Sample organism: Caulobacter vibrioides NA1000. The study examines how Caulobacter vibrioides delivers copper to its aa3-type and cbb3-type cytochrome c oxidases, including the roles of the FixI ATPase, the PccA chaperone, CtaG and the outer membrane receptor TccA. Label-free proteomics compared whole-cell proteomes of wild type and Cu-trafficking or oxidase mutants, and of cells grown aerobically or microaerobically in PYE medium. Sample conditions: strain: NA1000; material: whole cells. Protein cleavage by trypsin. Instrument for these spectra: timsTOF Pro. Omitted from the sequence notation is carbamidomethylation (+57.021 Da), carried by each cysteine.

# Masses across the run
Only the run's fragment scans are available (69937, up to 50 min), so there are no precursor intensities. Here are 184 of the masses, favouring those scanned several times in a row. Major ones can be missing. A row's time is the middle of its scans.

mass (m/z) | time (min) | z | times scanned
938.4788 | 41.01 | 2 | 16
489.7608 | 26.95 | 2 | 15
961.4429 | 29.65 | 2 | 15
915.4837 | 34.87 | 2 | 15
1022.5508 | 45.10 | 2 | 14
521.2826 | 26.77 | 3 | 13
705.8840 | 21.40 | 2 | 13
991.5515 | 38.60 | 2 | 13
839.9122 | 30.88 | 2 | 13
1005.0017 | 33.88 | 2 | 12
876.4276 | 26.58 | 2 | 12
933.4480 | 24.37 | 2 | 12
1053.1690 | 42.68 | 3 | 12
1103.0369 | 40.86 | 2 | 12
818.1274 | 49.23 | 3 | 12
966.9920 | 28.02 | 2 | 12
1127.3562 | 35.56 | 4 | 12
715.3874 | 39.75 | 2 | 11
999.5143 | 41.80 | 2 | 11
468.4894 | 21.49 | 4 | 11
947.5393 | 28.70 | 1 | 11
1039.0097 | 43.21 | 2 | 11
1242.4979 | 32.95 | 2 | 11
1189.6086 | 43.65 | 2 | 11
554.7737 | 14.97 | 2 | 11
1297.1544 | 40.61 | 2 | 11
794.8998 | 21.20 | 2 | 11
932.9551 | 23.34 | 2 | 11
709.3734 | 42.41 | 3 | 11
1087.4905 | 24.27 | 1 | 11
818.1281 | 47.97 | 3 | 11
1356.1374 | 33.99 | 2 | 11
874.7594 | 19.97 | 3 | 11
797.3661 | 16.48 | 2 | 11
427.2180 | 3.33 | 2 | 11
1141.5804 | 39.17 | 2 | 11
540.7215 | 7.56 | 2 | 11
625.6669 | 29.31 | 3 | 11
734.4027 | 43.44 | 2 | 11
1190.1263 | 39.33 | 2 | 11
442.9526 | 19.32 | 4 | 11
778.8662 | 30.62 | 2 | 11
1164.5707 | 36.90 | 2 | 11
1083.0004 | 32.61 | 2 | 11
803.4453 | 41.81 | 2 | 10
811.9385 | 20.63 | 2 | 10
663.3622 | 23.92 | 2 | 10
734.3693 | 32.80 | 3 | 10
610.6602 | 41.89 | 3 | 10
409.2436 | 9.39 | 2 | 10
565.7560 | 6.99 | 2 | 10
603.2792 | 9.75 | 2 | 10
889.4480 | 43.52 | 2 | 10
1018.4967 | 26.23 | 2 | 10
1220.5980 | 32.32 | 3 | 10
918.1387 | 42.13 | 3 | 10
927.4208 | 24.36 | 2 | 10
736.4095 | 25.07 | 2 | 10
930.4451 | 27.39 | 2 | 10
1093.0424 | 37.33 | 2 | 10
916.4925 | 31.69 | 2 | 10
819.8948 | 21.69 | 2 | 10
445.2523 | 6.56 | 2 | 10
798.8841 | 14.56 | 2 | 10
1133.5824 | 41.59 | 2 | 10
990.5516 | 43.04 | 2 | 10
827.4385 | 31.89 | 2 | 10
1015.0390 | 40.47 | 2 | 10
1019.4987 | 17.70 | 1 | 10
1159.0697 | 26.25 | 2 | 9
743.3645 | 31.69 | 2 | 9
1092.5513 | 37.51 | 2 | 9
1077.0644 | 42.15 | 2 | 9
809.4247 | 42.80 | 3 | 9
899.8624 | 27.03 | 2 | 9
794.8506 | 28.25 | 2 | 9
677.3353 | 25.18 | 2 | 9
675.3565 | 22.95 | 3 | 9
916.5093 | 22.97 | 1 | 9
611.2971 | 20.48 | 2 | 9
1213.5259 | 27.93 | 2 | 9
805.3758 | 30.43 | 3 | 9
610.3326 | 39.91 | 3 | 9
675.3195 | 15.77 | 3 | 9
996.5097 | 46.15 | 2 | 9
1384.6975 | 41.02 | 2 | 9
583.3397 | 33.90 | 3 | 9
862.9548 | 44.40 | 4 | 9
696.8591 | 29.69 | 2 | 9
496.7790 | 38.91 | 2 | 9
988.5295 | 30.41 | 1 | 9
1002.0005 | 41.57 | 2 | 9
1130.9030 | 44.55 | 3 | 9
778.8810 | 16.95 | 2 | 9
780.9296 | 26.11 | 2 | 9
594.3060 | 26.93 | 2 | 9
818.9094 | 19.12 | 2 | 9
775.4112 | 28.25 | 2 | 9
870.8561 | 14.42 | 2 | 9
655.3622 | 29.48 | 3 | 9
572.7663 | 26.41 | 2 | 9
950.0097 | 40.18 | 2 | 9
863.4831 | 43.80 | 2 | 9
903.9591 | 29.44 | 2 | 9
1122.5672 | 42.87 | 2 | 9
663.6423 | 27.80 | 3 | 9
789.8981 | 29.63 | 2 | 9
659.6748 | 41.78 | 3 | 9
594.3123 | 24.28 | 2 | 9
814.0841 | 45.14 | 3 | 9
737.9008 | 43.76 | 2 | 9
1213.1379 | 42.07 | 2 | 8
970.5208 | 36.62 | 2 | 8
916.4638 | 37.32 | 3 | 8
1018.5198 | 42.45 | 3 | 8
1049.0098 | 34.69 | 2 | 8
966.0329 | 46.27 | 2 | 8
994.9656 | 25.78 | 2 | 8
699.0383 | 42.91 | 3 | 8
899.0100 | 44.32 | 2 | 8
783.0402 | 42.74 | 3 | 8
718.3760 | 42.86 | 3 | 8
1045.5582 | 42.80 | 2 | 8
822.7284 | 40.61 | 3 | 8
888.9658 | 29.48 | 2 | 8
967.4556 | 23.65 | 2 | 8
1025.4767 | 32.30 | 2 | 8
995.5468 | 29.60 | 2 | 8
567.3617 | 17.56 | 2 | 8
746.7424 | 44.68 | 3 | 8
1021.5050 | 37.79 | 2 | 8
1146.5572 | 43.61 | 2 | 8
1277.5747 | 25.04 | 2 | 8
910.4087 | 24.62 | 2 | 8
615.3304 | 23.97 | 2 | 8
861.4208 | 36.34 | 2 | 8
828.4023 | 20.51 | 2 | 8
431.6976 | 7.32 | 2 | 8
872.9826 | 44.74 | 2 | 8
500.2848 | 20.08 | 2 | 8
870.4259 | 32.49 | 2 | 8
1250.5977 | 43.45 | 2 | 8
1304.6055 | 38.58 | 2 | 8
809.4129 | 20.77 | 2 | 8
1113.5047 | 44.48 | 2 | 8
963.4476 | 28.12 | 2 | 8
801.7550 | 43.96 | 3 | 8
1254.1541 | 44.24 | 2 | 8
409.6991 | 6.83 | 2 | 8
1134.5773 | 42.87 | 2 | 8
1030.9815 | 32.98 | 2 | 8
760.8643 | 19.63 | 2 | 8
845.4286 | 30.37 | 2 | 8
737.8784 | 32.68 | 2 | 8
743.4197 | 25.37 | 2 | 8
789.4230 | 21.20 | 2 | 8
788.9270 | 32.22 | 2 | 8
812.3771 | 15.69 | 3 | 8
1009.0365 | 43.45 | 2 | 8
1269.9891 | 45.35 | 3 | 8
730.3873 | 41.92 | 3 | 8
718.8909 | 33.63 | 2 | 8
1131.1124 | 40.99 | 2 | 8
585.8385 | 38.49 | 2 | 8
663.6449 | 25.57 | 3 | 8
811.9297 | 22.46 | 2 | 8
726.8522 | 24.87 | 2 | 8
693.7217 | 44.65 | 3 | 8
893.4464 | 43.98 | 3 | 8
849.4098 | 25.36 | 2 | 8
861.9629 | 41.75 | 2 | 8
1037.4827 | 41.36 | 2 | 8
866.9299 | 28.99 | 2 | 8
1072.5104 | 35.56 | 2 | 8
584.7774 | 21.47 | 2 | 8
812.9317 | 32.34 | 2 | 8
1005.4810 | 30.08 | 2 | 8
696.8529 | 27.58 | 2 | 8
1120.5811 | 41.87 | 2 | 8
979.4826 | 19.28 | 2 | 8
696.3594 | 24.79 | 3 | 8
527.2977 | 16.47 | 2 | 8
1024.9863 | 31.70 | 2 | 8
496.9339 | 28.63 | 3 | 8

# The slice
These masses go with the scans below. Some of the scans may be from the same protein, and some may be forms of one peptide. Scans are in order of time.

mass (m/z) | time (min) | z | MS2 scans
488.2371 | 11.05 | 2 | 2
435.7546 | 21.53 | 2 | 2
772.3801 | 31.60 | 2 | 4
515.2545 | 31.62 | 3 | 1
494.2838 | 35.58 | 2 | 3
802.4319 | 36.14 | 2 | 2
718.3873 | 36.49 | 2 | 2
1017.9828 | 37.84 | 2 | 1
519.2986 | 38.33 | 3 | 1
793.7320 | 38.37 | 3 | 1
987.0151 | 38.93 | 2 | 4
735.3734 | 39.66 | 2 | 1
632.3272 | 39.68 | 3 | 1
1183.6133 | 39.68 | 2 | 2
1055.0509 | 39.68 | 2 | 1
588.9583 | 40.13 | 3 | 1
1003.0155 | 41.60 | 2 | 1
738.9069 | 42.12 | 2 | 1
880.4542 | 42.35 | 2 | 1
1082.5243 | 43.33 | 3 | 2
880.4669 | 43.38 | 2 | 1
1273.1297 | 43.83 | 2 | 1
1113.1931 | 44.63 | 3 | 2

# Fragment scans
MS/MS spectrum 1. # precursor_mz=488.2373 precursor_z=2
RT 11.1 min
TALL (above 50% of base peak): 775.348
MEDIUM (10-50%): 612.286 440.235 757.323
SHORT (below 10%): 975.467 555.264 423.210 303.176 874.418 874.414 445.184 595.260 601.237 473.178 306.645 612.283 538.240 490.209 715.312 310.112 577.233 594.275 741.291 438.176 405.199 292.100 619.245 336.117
Peptide matches:
1) TVYGDHQR [firm, 99%]
Source protein: Acetyl-coenzyme A synthetase (acsA, Q9A2I0)
Annotated peaks: [(303.176, "y2"), (306.645, "y5++"), (310.112, "internal GDH"), (336.117, "internal YGD"), (423.210, "y3-NH3"), (438.176, "internal GDHQ"), (440.235, "y3"), (473.178, "internal YGDH"), (538.240, "y4-NH3"), (555.264, "y4"), (594.275, "y5-H2O"), (595.260, "y5-NH3"), (612.286, "y5"), (775.348, "y6"), (874.418, "y7"), (975.467, "precursor")]

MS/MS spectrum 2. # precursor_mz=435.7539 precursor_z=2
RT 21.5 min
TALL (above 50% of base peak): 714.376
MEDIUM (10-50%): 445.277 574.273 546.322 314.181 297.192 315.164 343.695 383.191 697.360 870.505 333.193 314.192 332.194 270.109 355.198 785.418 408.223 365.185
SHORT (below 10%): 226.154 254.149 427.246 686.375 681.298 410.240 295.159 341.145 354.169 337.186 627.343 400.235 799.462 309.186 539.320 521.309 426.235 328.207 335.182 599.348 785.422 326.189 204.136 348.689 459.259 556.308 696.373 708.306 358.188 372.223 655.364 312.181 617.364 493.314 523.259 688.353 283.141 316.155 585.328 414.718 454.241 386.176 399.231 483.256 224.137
Peptide matches: unassigned

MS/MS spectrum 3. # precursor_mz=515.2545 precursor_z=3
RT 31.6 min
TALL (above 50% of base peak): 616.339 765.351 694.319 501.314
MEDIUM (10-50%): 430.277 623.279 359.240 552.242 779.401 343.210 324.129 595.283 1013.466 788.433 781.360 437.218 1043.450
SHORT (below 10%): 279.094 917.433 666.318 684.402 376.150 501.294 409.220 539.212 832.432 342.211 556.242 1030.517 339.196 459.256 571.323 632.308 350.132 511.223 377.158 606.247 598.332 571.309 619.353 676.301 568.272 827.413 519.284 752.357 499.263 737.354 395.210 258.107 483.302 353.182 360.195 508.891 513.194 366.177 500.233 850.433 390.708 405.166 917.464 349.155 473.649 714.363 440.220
Peptide matches:
1) DAHIDAAAYDAALAR [firm, 99%]
Source protein: Acetyl-coenzyme A synthetase (acsA, Q9A2I0)
Annotated peaks: [(258.107, "internal DAA"), (324.129, "b3"), (342.211, "y3-NH3"), (350.132, "internal AYD"), (359.240, "y3"), (366.177, "internal HID"), (409.220, "a4"), (430.277, "y4"), (437.218, "b4"), (501.314, "y5"), (552.242, "b5"), (595.283, "a6"), (598.332, "y6-H2O"), (616.339, "y6"), (623.279, "b6"), (666.318, "a7"), (676.301, "b7-H2O"), (694.319, "b7"), (737.354, "a8"), (765.351, "b8"), (779.401, "y7"), (832.432, "y8-H2O"), (850.433, "y8"), (1043.450, "b10")]

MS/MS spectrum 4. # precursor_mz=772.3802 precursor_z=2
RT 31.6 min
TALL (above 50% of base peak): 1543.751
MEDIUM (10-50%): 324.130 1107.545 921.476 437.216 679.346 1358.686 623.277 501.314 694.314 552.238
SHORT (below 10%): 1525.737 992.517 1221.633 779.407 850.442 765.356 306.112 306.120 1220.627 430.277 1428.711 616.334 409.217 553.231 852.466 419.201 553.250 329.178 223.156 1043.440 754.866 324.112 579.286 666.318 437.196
Same neutral mass as scan 3, in a different charge state and at about the same time. Recurring here: that scan's b7, b8, b10, y4, y5, y6, y7 and y8.
Peptide matches:
1) DAHIDAAAYDAALAR [firm, 99%]
Source protein: Acetyl-coenzyme A synthetase (acsA, Q9A2I0)
Annotated peaks: [(306.120, "b3-H2O"), (324.130, "b3"), (409.217, "a4"), (419.201, "b4-H2O"), (430.277, "y4"), (437.216, "b4"), (501.314, "y5"), (552.238, "b5"), (616.334, "y6"), (623.277, "b6"), (666.318, "a7"), (679.346, "y13++"), (694.314, "b7"), (765.356, "b8"), (779.407, "y7"), (850.442, "y8"), (921.476, "y9"), (992.517, "y10"), (1043.440, "b10"), (1107.545, "y11"), (1220.627, "y12"), (1428.711, "y14"), (1543.751, "precursor")]

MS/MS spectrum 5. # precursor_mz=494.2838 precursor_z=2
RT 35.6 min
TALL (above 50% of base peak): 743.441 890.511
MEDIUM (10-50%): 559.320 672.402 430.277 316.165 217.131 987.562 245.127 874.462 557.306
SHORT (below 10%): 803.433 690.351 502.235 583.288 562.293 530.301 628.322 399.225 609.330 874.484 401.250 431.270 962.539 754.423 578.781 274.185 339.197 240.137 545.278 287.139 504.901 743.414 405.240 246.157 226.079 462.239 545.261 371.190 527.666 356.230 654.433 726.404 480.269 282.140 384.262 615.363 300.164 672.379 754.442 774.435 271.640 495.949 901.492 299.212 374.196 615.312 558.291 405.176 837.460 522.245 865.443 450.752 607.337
Peptide matches:
1) PFAIEGVVR [firm, 99%]
Source protein: Riboflavin biosynthesis protein (CCNA_00740, A0A0H3C659)
Annotated peaks: [(217.131, "a2"), (245.127, "b2"), (274.185, "y2"), (316.165, "b3"), (356.230, "y3-NH3"), (371.190, "internal AIEG"), (399.225, "internal IEGV"), (430.277, "y4"), (558.291, "b5"), (559.320, "y5"), (615.312, "b6"), (672.402, "y6"), (726.404, "y7-NH3"), (743.441, "y7"), (890.511, "y8"), (987.562, "precursor")]

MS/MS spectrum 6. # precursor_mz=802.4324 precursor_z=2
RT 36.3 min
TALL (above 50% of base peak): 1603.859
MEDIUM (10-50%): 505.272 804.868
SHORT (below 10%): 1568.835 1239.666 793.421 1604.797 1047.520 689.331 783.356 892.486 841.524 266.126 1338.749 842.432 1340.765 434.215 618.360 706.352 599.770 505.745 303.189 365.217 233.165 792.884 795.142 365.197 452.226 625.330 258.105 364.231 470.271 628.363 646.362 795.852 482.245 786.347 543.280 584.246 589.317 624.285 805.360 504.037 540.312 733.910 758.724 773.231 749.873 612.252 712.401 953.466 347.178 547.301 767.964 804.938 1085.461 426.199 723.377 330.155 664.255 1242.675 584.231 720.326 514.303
Peptide matches:
1) HQVSIFYTAPTALR [firm, 99%]
Source protein: Acetyl-coenzyme A synthetase (acsA, Q9A2I0)
Annotated peaks: [(266.126, "b2"), (347.178, "b3-H2O"), (365.197, "b3"), (365.217, "y7++"), (434.215, "b4-H2O"), (452.226, "b4"), (540.312, "y5-NH3"), (547.301, "b5-H2O"), (712.401, "y7-NH3"), (733.910, "y13++"), (793.421, "precursor-H2O++"), (892.486, "y8"), (1047.520, "b9"), (1239.666, "y11"), (1338.749, "y12"), (1603.859, "precursor")]

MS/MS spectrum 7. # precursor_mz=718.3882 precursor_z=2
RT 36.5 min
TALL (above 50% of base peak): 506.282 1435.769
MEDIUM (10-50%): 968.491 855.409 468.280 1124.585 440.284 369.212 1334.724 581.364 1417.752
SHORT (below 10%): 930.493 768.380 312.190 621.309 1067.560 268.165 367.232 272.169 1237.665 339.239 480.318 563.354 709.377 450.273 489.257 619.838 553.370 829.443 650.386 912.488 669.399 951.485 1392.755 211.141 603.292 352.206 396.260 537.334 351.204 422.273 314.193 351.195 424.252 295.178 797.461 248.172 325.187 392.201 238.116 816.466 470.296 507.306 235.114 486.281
Peptide matches:
1) TPLGVISFDPHPR [firm, 99%]
Source protein: Riboflavin biosynthesis protein (CCNA_00740, A0A0H3C659)
Annotated peaks: [(268.165, "internal PLG"), (272.169, "y2"), (312.190, "b3"), (351.204, "b4-H2O"), (367.232, "internal PLGV"), (369.212, "b4"), (392.201, "y3-NH3"), (440.284, "a5"), (450.273, "b5-H2O"), (468.280, "b5"), (480.318, "internal PLGVI"), (489.257, "y4-NH3"), (506.282, "y4"), (553.370, "a6"), (563.354, "b6-H2O"), (581.364, "b6"), (603.292, "y5-H2O"), (621.309, "y5"), (650.386, "b7-H2O"), (709.377, "precursor-H2O++"), (768.380, "y6"), (797.461, "b8-H2O"), (855.409, "y7"), (912.488, "b9-H2O"), (930.493, "b9"), (968.491, "y8"), (1067.560, "y9"), (1124.585, "y10"), (1237.665, "y11"), (1334.724, "y12"), (1435.769, "precursor")]

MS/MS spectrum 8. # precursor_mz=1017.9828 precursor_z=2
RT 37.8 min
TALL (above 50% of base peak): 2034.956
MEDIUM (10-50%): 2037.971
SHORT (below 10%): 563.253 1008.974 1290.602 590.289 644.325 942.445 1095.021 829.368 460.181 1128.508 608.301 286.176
Peptide matches:
1) PGTSSTLTYGQLHEEVCR [good, 90%]
Source protein: Acetyl-coenzyme A synthetase (acsA, Q9A2I0)
Annotated peaks: [(563.253, "y4"), (644.325, "b7"), (829.368, "y6"), (942.445, "y7"), (1008.974, "precursor-H2O++"), (1290.602, "y10"), (2034.956, "precursor")]

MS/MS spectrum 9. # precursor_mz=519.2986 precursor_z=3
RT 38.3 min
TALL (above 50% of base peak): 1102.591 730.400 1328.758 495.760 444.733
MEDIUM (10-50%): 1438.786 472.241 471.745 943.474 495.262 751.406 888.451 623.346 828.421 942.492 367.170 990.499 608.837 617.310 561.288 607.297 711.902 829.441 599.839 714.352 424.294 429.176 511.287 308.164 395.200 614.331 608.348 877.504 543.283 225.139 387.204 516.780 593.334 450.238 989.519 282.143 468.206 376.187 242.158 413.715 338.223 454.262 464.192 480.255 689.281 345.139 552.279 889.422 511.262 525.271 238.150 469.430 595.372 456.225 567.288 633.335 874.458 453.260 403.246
Peptide matches:
1) VQLLLTHQTDLFK [firm, 99%]
Source protein: GNAT-family holdfast biogenesis protein HfsK (hfsK, A0A0H3CE47)
Annotated peaks: [(345.139, "internal QTD"), (376.187, "internal DLF"), (403.246, "b7++"), (444.733, "y7++"), (495.262, "y8++"), (543.283, "y9-NH3++"), (599.839, "y10-NH3++"), (608.348, "y10++"), (623.346, "y5"), (751.406, "y6"), (888.451, "y7"), (989.519, "y8"), (1102.591, "y9"), (1328.758, "y11"), (1438.786, "y12-H2O")]

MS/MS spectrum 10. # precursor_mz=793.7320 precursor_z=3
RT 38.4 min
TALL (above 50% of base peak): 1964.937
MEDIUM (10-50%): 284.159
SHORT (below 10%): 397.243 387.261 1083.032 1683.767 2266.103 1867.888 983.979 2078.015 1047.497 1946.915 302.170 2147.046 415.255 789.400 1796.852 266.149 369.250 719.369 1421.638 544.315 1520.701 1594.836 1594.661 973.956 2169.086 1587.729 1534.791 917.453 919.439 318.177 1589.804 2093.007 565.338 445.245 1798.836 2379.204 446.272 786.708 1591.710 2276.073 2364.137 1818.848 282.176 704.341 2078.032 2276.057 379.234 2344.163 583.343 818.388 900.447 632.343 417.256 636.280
Peptide matches:
1) LTSLPALYVCNVEEASADKGNK [firm, 99%]
Source protein: Ribosome-binding ATPase YchF (ychF, A0A0H3C709)
Annotated peaks: [(284.159, "b3-H2O"), (302.170, "b3"), (318.177, "y3"), (387.261, "a4"), (397.243, "b4-H2O"), (415.255, "b4"), (445.245, "internal PALY"), (446.272, "y4"), (544.315, "internal PALYV"), (565.338, "b6-H2O"), (583.343, "b6"), (632.343, "y6"), (704.341, "internal PALYVC"), (719.369, "y7"), (1083.032, "y20++"), (1421.638, "y13"), (1520.701, "y14"), (1683.767, "y15"), (1796.852, "y16"), (1867.888, "y17"), (1946.915, "y18-H2O"), (1964.937, "y18"), (2078.015, "y19"), (2147.046, "y20-H2O"), (2266.103, "y21")]

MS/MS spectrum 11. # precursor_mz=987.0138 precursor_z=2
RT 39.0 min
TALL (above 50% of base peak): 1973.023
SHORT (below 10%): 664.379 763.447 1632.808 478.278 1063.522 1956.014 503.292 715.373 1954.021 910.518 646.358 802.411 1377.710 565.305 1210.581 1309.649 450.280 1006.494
Peptide matches:
1) IGAVHSVVFGGFSPDSIAGR [firm, 99%]
Source protein: Acetyl-coenzyme A synthetase (acsA, Q9A2I0)
Annotated peaks: [(450.280, "a5"), (478.278, "b5"), (503.292, "y5"), (565.305, "b6"), (646.358, "b7-H2O"), (664.379, "b7"), (715.373, "y7"), (763.447, "b8"), (802.411, "y8"), (910.518, "b9"), (1006.494, "y10"), (1063.522, "y11"), (1210.581, "y12"), (1309.649, "y13"), (1632.808, "y16"), (1973.023, "precursor")]

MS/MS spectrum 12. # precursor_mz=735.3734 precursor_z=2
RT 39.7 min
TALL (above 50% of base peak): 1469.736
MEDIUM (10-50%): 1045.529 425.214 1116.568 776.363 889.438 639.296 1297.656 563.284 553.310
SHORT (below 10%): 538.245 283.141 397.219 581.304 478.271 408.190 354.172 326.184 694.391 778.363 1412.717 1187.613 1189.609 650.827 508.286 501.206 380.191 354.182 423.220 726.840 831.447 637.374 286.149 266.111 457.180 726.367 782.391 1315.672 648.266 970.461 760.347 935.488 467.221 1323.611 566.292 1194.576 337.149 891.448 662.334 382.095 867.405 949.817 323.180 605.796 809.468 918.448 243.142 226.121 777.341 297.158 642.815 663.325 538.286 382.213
Peptide matches:
1) GPQAAGVIHTDFEK [firm, 99%]
Source protein: Ribosome-binding ATPase YchF (ychF, A0A0H3C709)
Annotated peaks: [(266.111, "b3-NH3"), (283.141, "b3"), (297.158, "internal PQA"), (326.184, "a4"), (337.149, "b4-NH3"), (354.182, "b4"), (397.219, "a5"), (408.190, "b5-NH3"), (423.220, "y3"), (425.214, "b5"), (467.221, "internal IHTD"), (501.206, "internal HTDF"), (538.245, "y4"), (553.310, "a7"), (563.284, "b7-H2O"), (581.304, "b7"), (639.296, "y5"), (694.391, "b8"), (726.367, "precursor-H2O++"), (776.363, "y6"), (831.447, "b9"), (889.438, "y7"), (1045.529, "y9"), (1116.568, "y10"), (1187.613, "y11"), (1194.576, "b12"), (1297.656, "y12-H2O"), (1315.672, "y12"), (1323.611, "b13"), (1412.717, "y13"), (1469.736, "precursor")]

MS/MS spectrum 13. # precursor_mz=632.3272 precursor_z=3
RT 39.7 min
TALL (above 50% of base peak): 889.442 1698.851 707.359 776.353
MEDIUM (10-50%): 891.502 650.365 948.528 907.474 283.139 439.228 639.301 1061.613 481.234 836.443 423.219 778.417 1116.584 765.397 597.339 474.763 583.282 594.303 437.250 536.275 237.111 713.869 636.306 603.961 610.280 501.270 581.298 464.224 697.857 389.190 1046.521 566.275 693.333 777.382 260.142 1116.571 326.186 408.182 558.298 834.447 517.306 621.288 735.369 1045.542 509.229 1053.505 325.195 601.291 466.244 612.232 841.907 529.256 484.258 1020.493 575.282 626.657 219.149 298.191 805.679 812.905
Relative to scan 12, this peptide measures about 425.23 Da heavier. Recurring here: scan 12's y3, y5, y6, y7, y9 and y10.
Peptide matches:
1) PVGATGPQAAGVIHTDFEK [firm, 99%]
Source protein: Ribosome-binding ATPase YchF (ychF, A0A0H3C709)
Annotated peaks: [(283.139, "internal GPQ"), (423.219, "y3"), (594.303, "y11++"), (621.288, "y5-H2O"), (626.657, "precursor-NH3+++"), (639.301, "y5"), (697.857, "y13-H2O++"), (735.369, "y14++"), (776.353, "y6"), (777.382, "y15-NH3++"), (812.905, "y16-NH3++"), (889.442, "y7"), (907.474, "b11"), (1045.542, "y9"), (1116.571, "y10"), (1698.851, "y17")]

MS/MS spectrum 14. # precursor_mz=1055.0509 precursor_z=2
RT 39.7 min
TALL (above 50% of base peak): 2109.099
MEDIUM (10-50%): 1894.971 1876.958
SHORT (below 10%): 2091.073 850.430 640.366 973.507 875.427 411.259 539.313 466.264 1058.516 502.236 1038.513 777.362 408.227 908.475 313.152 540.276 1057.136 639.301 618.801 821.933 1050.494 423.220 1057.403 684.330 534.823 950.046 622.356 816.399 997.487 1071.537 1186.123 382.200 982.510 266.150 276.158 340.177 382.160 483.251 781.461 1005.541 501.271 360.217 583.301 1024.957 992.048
Peptide matches:
1) TIPVGATGPQAAGVIHTDFEK [good, 90%]
Source protein: Ribosome-binding ATPase YchF (ychF, A0A0H3C709)
Annotated peaks: [(276.158, "y2"), (411.259, "b4"), (423.220, "y3"), (539.313, "b6"), (622.356, "b7-H2O"), (639.301, "y5"), (640.366, "b7"), (908.475, "b19-H2O++"), (1876.958, "y19-H2O"), (1894.971, "y19"), (2109.099, "precursor")]

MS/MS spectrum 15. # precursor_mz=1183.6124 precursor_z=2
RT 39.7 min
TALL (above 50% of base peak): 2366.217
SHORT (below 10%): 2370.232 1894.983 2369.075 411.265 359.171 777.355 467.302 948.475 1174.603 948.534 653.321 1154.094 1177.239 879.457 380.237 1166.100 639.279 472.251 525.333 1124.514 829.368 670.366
Peptide matches:
1) AWTIPVGATGPQAAGVIHTDFEK [tentative, 60%]
Source protein: Ribosome-binding ATPase YchF (ychF, A0A0H3C709), if the peptide is right
Annotated peaks: [(359.171, "b3"), (472.251, "b4"), (879.457, "b9-H2O"), (1174.603, "precursor-H2O++"), (1894.983, "y19"), (2366.217, "precursor")]

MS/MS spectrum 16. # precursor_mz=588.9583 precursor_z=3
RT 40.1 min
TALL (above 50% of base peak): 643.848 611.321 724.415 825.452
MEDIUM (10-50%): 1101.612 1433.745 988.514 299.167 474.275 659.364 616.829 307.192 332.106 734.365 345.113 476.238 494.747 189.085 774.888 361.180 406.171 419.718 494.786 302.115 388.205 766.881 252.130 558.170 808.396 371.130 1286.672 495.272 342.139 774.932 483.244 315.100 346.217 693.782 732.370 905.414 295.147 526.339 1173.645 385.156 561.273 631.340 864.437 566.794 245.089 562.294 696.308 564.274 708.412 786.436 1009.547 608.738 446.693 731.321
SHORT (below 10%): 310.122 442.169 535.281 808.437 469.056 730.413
Peptide matches:
1) DTDFGGALYTLHLGER [firm, 99%]
Source protein: GNAT-family holdfast biogenesis protein HfsK (hfsK, A0A0H3CE47)
Annotated peaks: [(189.085, "a2"), (299.167, "internal GGAL"), (332.106, "b3"), (361.180, "y3"), (611.321, "y5"), (643.848, "y12++"), (774.888, "y14++"), (825.452, "y7"), (988.514, "y8"), (1286.672, "y12"), (1433.745, "y13")]

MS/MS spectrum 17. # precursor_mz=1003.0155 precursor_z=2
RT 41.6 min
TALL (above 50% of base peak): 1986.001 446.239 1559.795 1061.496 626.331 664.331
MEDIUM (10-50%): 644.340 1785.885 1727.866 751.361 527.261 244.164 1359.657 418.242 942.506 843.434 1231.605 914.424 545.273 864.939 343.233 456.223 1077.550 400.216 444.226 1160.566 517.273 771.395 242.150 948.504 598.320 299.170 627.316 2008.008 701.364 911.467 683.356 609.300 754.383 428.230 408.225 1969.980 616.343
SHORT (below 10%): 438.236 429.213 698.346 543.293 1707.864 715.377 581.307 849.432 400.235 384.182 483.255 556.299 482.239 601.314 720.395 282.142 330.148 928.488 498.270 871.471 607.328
Peptide matches:
1) QLGFPTANVEVEDYVVPK [firm, 99%]
Source protein: Riboflavin biosynthesis protein (CCNA_00740, A0A0H3C659)
Annotated peaks: [(242.150, "b2"), (244.164, "y2"), (282.142, "b3-NH3"), (299.170, "b3"), (343.233, "y3"), (418.242, "a4"), (428.230, "b4-H2O"), (429.213, "b4-NH3"), (446.239, "b4"), (483.255, "internal PTANV"), (543.293, "b5"), (616.343, "a6"), (626.331, "b6-H2O"), (627.316, "b6-NH3"), (644.340, "b6"), (698.346, "b7-NH3"), (715.377, "b7"), (720.395, "y6"), (771.395, "y14-H2O++"), (849.432, "y7"), (911.467, "b9-NH3"), (928.488, "b9"), (948.504, "y8"), (1077.550, "y9"), (1559.795, "y14")]
Apparently also in the isolation window: AFGPATVGAAVFYSPEYAGK, 2+, precursor 1002.00. Ions: y4 438.236, b5 444.226, b6 545.273, y6 664.331, b8 701.364, y7 751.361, b10 843.434, y8 914.424, b11 942.506, y9 1061.496, y10 1160.566, y11 1231.605, y13 1359.657, y17 1727.866

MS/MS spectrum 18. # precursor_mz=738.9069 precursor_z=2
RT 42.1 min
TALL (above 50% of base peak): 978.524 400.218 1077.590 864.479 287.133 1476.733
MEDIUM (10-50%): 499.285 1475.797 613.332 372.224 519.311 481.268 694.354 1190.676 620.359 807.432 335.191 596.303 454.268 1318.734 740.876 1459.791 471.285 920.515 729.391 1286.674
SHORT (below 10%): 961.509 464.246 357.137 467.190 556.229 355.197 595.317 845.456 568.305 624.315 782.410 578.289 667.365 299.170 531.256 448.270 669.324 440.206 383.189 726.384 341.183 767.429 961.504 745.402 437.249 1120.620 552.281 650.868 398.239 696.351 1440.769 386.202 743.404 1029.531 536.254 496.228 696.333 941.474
Peptide matches:
1) TGQLVNPFTALTSK [firm, 99%]
Source protein: Transporter, major facilitator superfamily (CCNA_01159, A0A0H3C7F8)
Annotated peaks: [(287.133, "b3"), (299.170, "internal GQL"), (335.191, "y3"), (372.224, "a4"), (383.189, "b4-NH3"), (398.239, "internal GQLV"), (400.218, "b4"), (448.270, "y4"), (499.285, "b5"), (519.311, "y5"), (595.317, "b6-H2O"), (596.303, "b6-NH3"), (613.332, "b6"), (620.359, "y6"), (650.868, "y12-H2O++"), (767.429, "y7"), (864.479, "y8"), (941.474, "b9-NH3"), (961.504, "y9-NH3"), (978.524, "y9"), (1029.531, "b10"), (1077.590, "y10"), (1190.676, "y11"), (1318.734, "y12")]
Apparently also in the isolation window: SPGDGAALLAAFETR, 2+, precursor 738.38. Ions: b4 357.137, y6 694.354, y7 807.432, y8 920.515

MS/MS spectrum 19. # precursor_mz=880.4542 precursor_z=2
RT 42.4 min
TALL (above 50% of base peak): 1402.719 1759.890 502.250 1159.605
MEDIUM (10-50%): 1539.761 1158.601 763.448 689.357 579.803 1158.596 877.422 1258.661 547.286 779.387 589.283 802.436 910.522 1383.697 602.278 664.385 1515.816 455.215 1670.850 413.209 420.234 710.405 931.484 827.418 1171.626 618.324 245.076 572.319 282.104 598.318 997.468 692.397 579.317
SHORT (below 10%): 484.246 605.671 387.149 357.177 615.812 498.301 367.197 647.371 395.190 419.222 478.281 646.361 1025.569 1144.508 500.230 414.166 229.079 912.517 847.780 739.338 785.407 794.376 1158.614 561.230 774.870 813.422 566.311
Against scan 11, the neutral mass is about 213.12 Da lighter. The peaks in common include that scan's b5, b7, b8 and b9. Moved by the same mass: scan 11's y7 to 502.250 (y5 here), y8 to 589.283 (y6 here), y12 to 997.468 (y10 here).
Peptide matches:
1) IGAVHSVVFGGFSPDSIA [good, 90%]
Source protein: Acetyl-coenzyme A synthetase (acsA, Q9A2I0)
Annotated peaks: [(478.281, "b5"), (484.246, "y5-H2O"), (502.250, "y5"), (589.283, "y6"), (646.361, "b7-H2O"), (664.385, "b7"), (763.448, "b8"), (779.387, "b16++"), (910.522, "b9"), (997.468, "y10"), (1171.626, "b12"), (1258.661, "b13"), (1539.761, "b16-H2O"), (1670.850, "b17")]

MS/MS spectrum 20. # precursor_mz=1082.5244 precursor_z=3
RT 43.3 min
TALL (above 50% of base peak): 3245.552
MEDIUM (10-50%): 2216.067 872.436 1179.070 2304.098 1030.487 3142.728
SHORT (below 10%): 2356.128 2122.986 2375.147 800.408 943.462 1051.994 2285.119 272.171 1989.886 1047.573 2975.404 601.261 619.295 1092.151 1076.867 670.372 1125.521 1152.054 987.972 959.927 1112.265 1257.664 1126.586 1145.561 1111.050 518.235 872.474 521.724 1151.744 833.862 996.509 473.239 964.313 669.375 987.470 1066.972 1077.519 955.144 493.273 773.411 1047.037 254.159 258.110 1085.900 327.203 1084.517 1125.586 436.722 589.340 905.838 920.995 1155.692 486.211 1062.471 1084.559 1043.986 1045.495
Peptide matches:
1) VRQDVAMPVGAPMCDYQALISAPGVTMDPR [good, 90%]
Source protein: GNAT-family holdfast biogenesis protein HfsK (hfsK, A0A0H3CE47)
Annotated peaks: [(254.159, "y2-H2O"), (272.171, "y2"), (436.722, "y8++"), (518.235, "y4"), (601.261, "internal PGVTMD"), (619.295, "y5"), (669.375, "b6"), (800.408, "b7"), (872.436, "y8"), (943.462, "y9"), (959.927, "b17++"), (1030.487, "y10"), (1051.994, "b19++"), (1076.867, "precursor-NH3+++"), (1125.521, "y21++"), (1125.586, "y11-H2O"), (1152.054, "b21++"), (1179.070, "b22-NH3++"), (1989.886, "b18"), (2216.067, "b20"), (2285.119, "b21-H2O"), (2356.128, "b22-H2O"), (3245.552, "precursor")]

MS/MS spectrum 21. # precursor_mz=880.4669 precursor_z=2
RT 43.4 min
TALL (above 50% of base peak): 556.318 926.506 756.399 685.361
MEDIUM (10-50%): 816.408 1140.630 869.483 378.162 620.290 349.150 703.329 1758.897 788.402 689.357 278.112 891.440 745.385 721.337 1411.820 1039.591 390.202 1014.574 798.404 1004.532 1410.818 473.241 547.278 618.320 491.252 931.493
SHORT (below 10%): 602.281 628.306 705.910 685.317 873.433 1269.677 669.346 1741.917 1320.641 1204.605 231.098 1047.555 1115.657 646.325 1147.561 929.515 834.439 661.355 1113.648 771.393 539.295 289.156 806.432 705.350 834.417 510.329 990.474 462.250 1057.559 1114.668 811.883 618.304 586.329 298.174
Peptide matches:
1) TEFLETLGLAEPGLNR [firm, 99%]
Source protein: Ribosome-binding ATPase YchF (ychF, A0A0H3C709)
Annotated peaks: [(231.098, "b2"), (378.162, "b3"), (390.202, "internal EFL"), (473.241, "b4-H2O"), (491.252, "b4"), (539.295, "y5-NH3"), (556.318, "y5"), (602.281, "b5-H2O"), (620.290, "b5"), (685.361, "y6"), (703.329, "b6-H2O"), (721.337, "b6"), (756.399, "y7"), (806.432, "a7"), (816.408, "b7-H2O"), (834.417, "b7"), (869.483, "y8"), (873.433, "b8-H2O"), (891.440, "b8"), (926.506, "y9"), (1004.532, "b9"), (1039.591, "y10"), (1057.559, "b10-H2O"), (1140.630, "y11"), (1204.605, "b11"), (1269.677, "y12")]
Apparently also in the isolation window: NYAPTVVLLDEGNLIK, 2+, precursor 879.99. Ions: b2 278.112, b3 349.150, b7 745.385, y9 1014.574, y10 1113.648, y13 1410.818

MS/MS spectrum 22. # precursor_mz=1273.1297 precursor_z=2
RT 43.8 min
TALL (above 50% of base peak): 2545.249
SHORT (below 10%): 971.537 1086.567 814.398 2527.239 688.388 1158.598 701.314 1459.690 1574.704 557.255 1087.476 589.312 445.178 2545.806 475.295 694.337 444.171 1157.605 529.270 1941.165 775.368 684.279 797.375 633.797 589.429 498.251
Peptide matches:
1) AENELGSLGDTSTLADPSVVDDLVK [good, 90%]
Source protein: Acetyl-coenzyme A synthetase (acsA, Q9A2I0)
Annotated peaks: [(444.171, "b4"), (498.251, "internal PSVVD"), (557.255, "b5"), (589.312, "y5"), (684.279, "b7-NH3"), (688.388, "y6"), (701.314, "b7"), (797.375, "b8-NH3"), (814.398, "b8"), (971.537, "y9"), (1086.567, "y10"), (1087.476, "b11"), (1157.605, "y11"), (1459.690, "b15"), (1574.704, "b16"), (2545.249, "precursor")]

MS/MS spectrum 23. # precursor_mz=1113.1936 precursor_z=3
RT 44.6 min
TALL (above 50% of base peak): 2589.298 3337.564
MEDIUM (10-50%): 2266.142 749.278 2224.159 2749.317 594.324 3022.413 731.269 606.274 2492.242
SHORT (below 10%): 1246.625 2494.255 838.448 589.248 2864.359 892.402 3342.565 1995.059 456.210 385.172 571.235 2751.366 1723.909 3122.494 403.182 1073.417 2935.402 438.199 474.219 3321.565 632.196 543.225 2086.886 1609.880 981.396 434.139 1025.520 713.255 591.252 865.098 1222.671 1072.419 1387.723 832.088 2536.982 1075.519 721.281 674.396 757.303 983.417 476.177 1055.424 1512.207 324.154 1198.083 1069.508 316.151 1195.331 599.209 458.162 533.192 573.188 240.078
Peptide matches:
1) DTVSADCPPEPMNAEDPLFILYTSGSTGKPK [good, 90%]
Source protein: Acetyl-coenzyme A synthetase (acsA, Q9A2I0)
Annotated peaks: [(316.151, "b3"), (324.154, "internal PPE"), (385.172, "b4-H2O"), (403.182, "b4"), (456.210, "b5-H2O"), (474.219, "b5"), (543.225, "internal PMNAE"), (571.235, "b6-H2O"), (589.248, "b6"), (721.281, "a7"), (731.269, "b7-H2O"), (749.278, "b7"), (1025.520, "y10"), (1072.419, "b10"), (1198.083, "y22++"), (1246.625, "y23++"), (1723.909, "y16"), (2086.886, "b19"), (2266.142, "y21"), (2492.242, "y23"), (2589.298, "y24"), (2749.317, "y25"), (2864.359, "y26"), (2935.402, "y27"), (3022.413, "y28"), (3337.564, "precursor")]

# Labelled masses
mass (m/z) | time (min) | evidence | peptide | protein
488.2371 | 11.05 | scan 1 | TVYGDHQR | acsA
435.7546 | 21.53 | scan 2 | unknown | -
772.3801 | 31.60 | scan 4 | DAHIDAAAYDAALAR | acsA
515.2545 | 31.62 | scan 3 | DAHIDAAAYDAALAR | acsA
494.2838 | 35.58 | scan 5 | PFAIEGVVR | Riboflavin biosynthesis protein (A0A0H3C659)
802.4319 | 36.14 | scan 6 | HQVSIFYTAPTALR | acsA
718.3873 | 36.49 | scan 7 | TPLGVISFDPHPR | Riboflavin biosynthesis protein (A0A0H3C659)
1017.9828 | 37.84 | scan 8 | PGTSSTLTYGQLHEEVCR | acsA
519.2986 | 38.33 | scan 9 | VQLLLTHQTDLFK | hfsK
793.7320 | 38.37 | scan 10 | LTSLPALYVCNVEEASADKGNK | ychF
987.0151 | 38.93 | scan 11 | IGAVHSVVFGGFSPDSIAGR | acsA
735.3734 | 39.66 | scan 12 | GPQAAGVIHTDFEK | ychF
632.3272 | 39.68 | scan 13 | PVGATGPQAAGVIHTDFEK | ychF
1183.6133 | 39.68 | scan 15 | AWTIPVGATGPQAAGVIHTDFEK (uncertain) | ychF, if the peptide is right
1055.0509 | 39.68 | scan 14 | TIPVGATGPQAAGVIHTDFEK | ychF
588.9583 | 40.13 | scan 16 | DTDFGGALYTLHLGER | hfsK
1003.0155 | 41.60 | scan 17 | QLGFPTANVEVEDYVVPK | Riboflavin biosynthesis protein (A0A0H3C659)
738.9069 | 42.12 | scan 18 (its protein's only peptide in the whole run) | TGQLVNPFTALTSK | Transporter, major facilitator superfamily (A0A0H3C7F8) (rests on one peptide)
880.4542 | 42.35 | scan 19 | IGAVHSVVFGGFSPDSIA | acsA
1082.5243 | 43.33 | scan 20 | VRQDVAMPVGAPMCDYQALISAPGVTMDPR | hfsK
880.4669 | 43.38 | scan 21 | TEFLETLGLAEPGLNR | ychF
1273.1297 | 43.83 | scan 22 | AENELGSLGDTSTLADPSVVDDLVK | acsA
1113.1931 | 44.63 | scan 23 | DTVSADCPPEPMNAEDPLFILYTSGSTGKPK | acsA

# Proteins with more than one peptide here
- Scans 1, 3, 4, 6, 8, 11, 19, 22 and 23: 8 peptides of Acetyl-coenzyme A synthetase (acsA, Q9A2I0). These scans cover residues 17-31, 103-120, 156-175, 241-271, 348-361, 475-482 and 618-642 of its 647 residues.
- Scans 5, 7 and 17: 3 peptides of Riboflavin biosynthesis protein (CCNA_00740, A0A0H3C659). These scans cover residues 49-61, 190-198 and 206-223 of its 313 residues.
- Scans 9, 16 and 20: 3 peptides of GNAT-family holdfast biogenesis protein HfsK (hfsK, A0A0H3CE47). These scans cover residues 73-102, 197-209 and 225-240 of its 361 residues.
- Scans 10, 12, 13, 14 and 21: 5 peptides of Ribosome-binding ATPase YchF (ychF, A0A0H3C709). These scans cover residues 199-220, 256-271 and 297-317 of its 366 residues. Scan 15 may belong here too.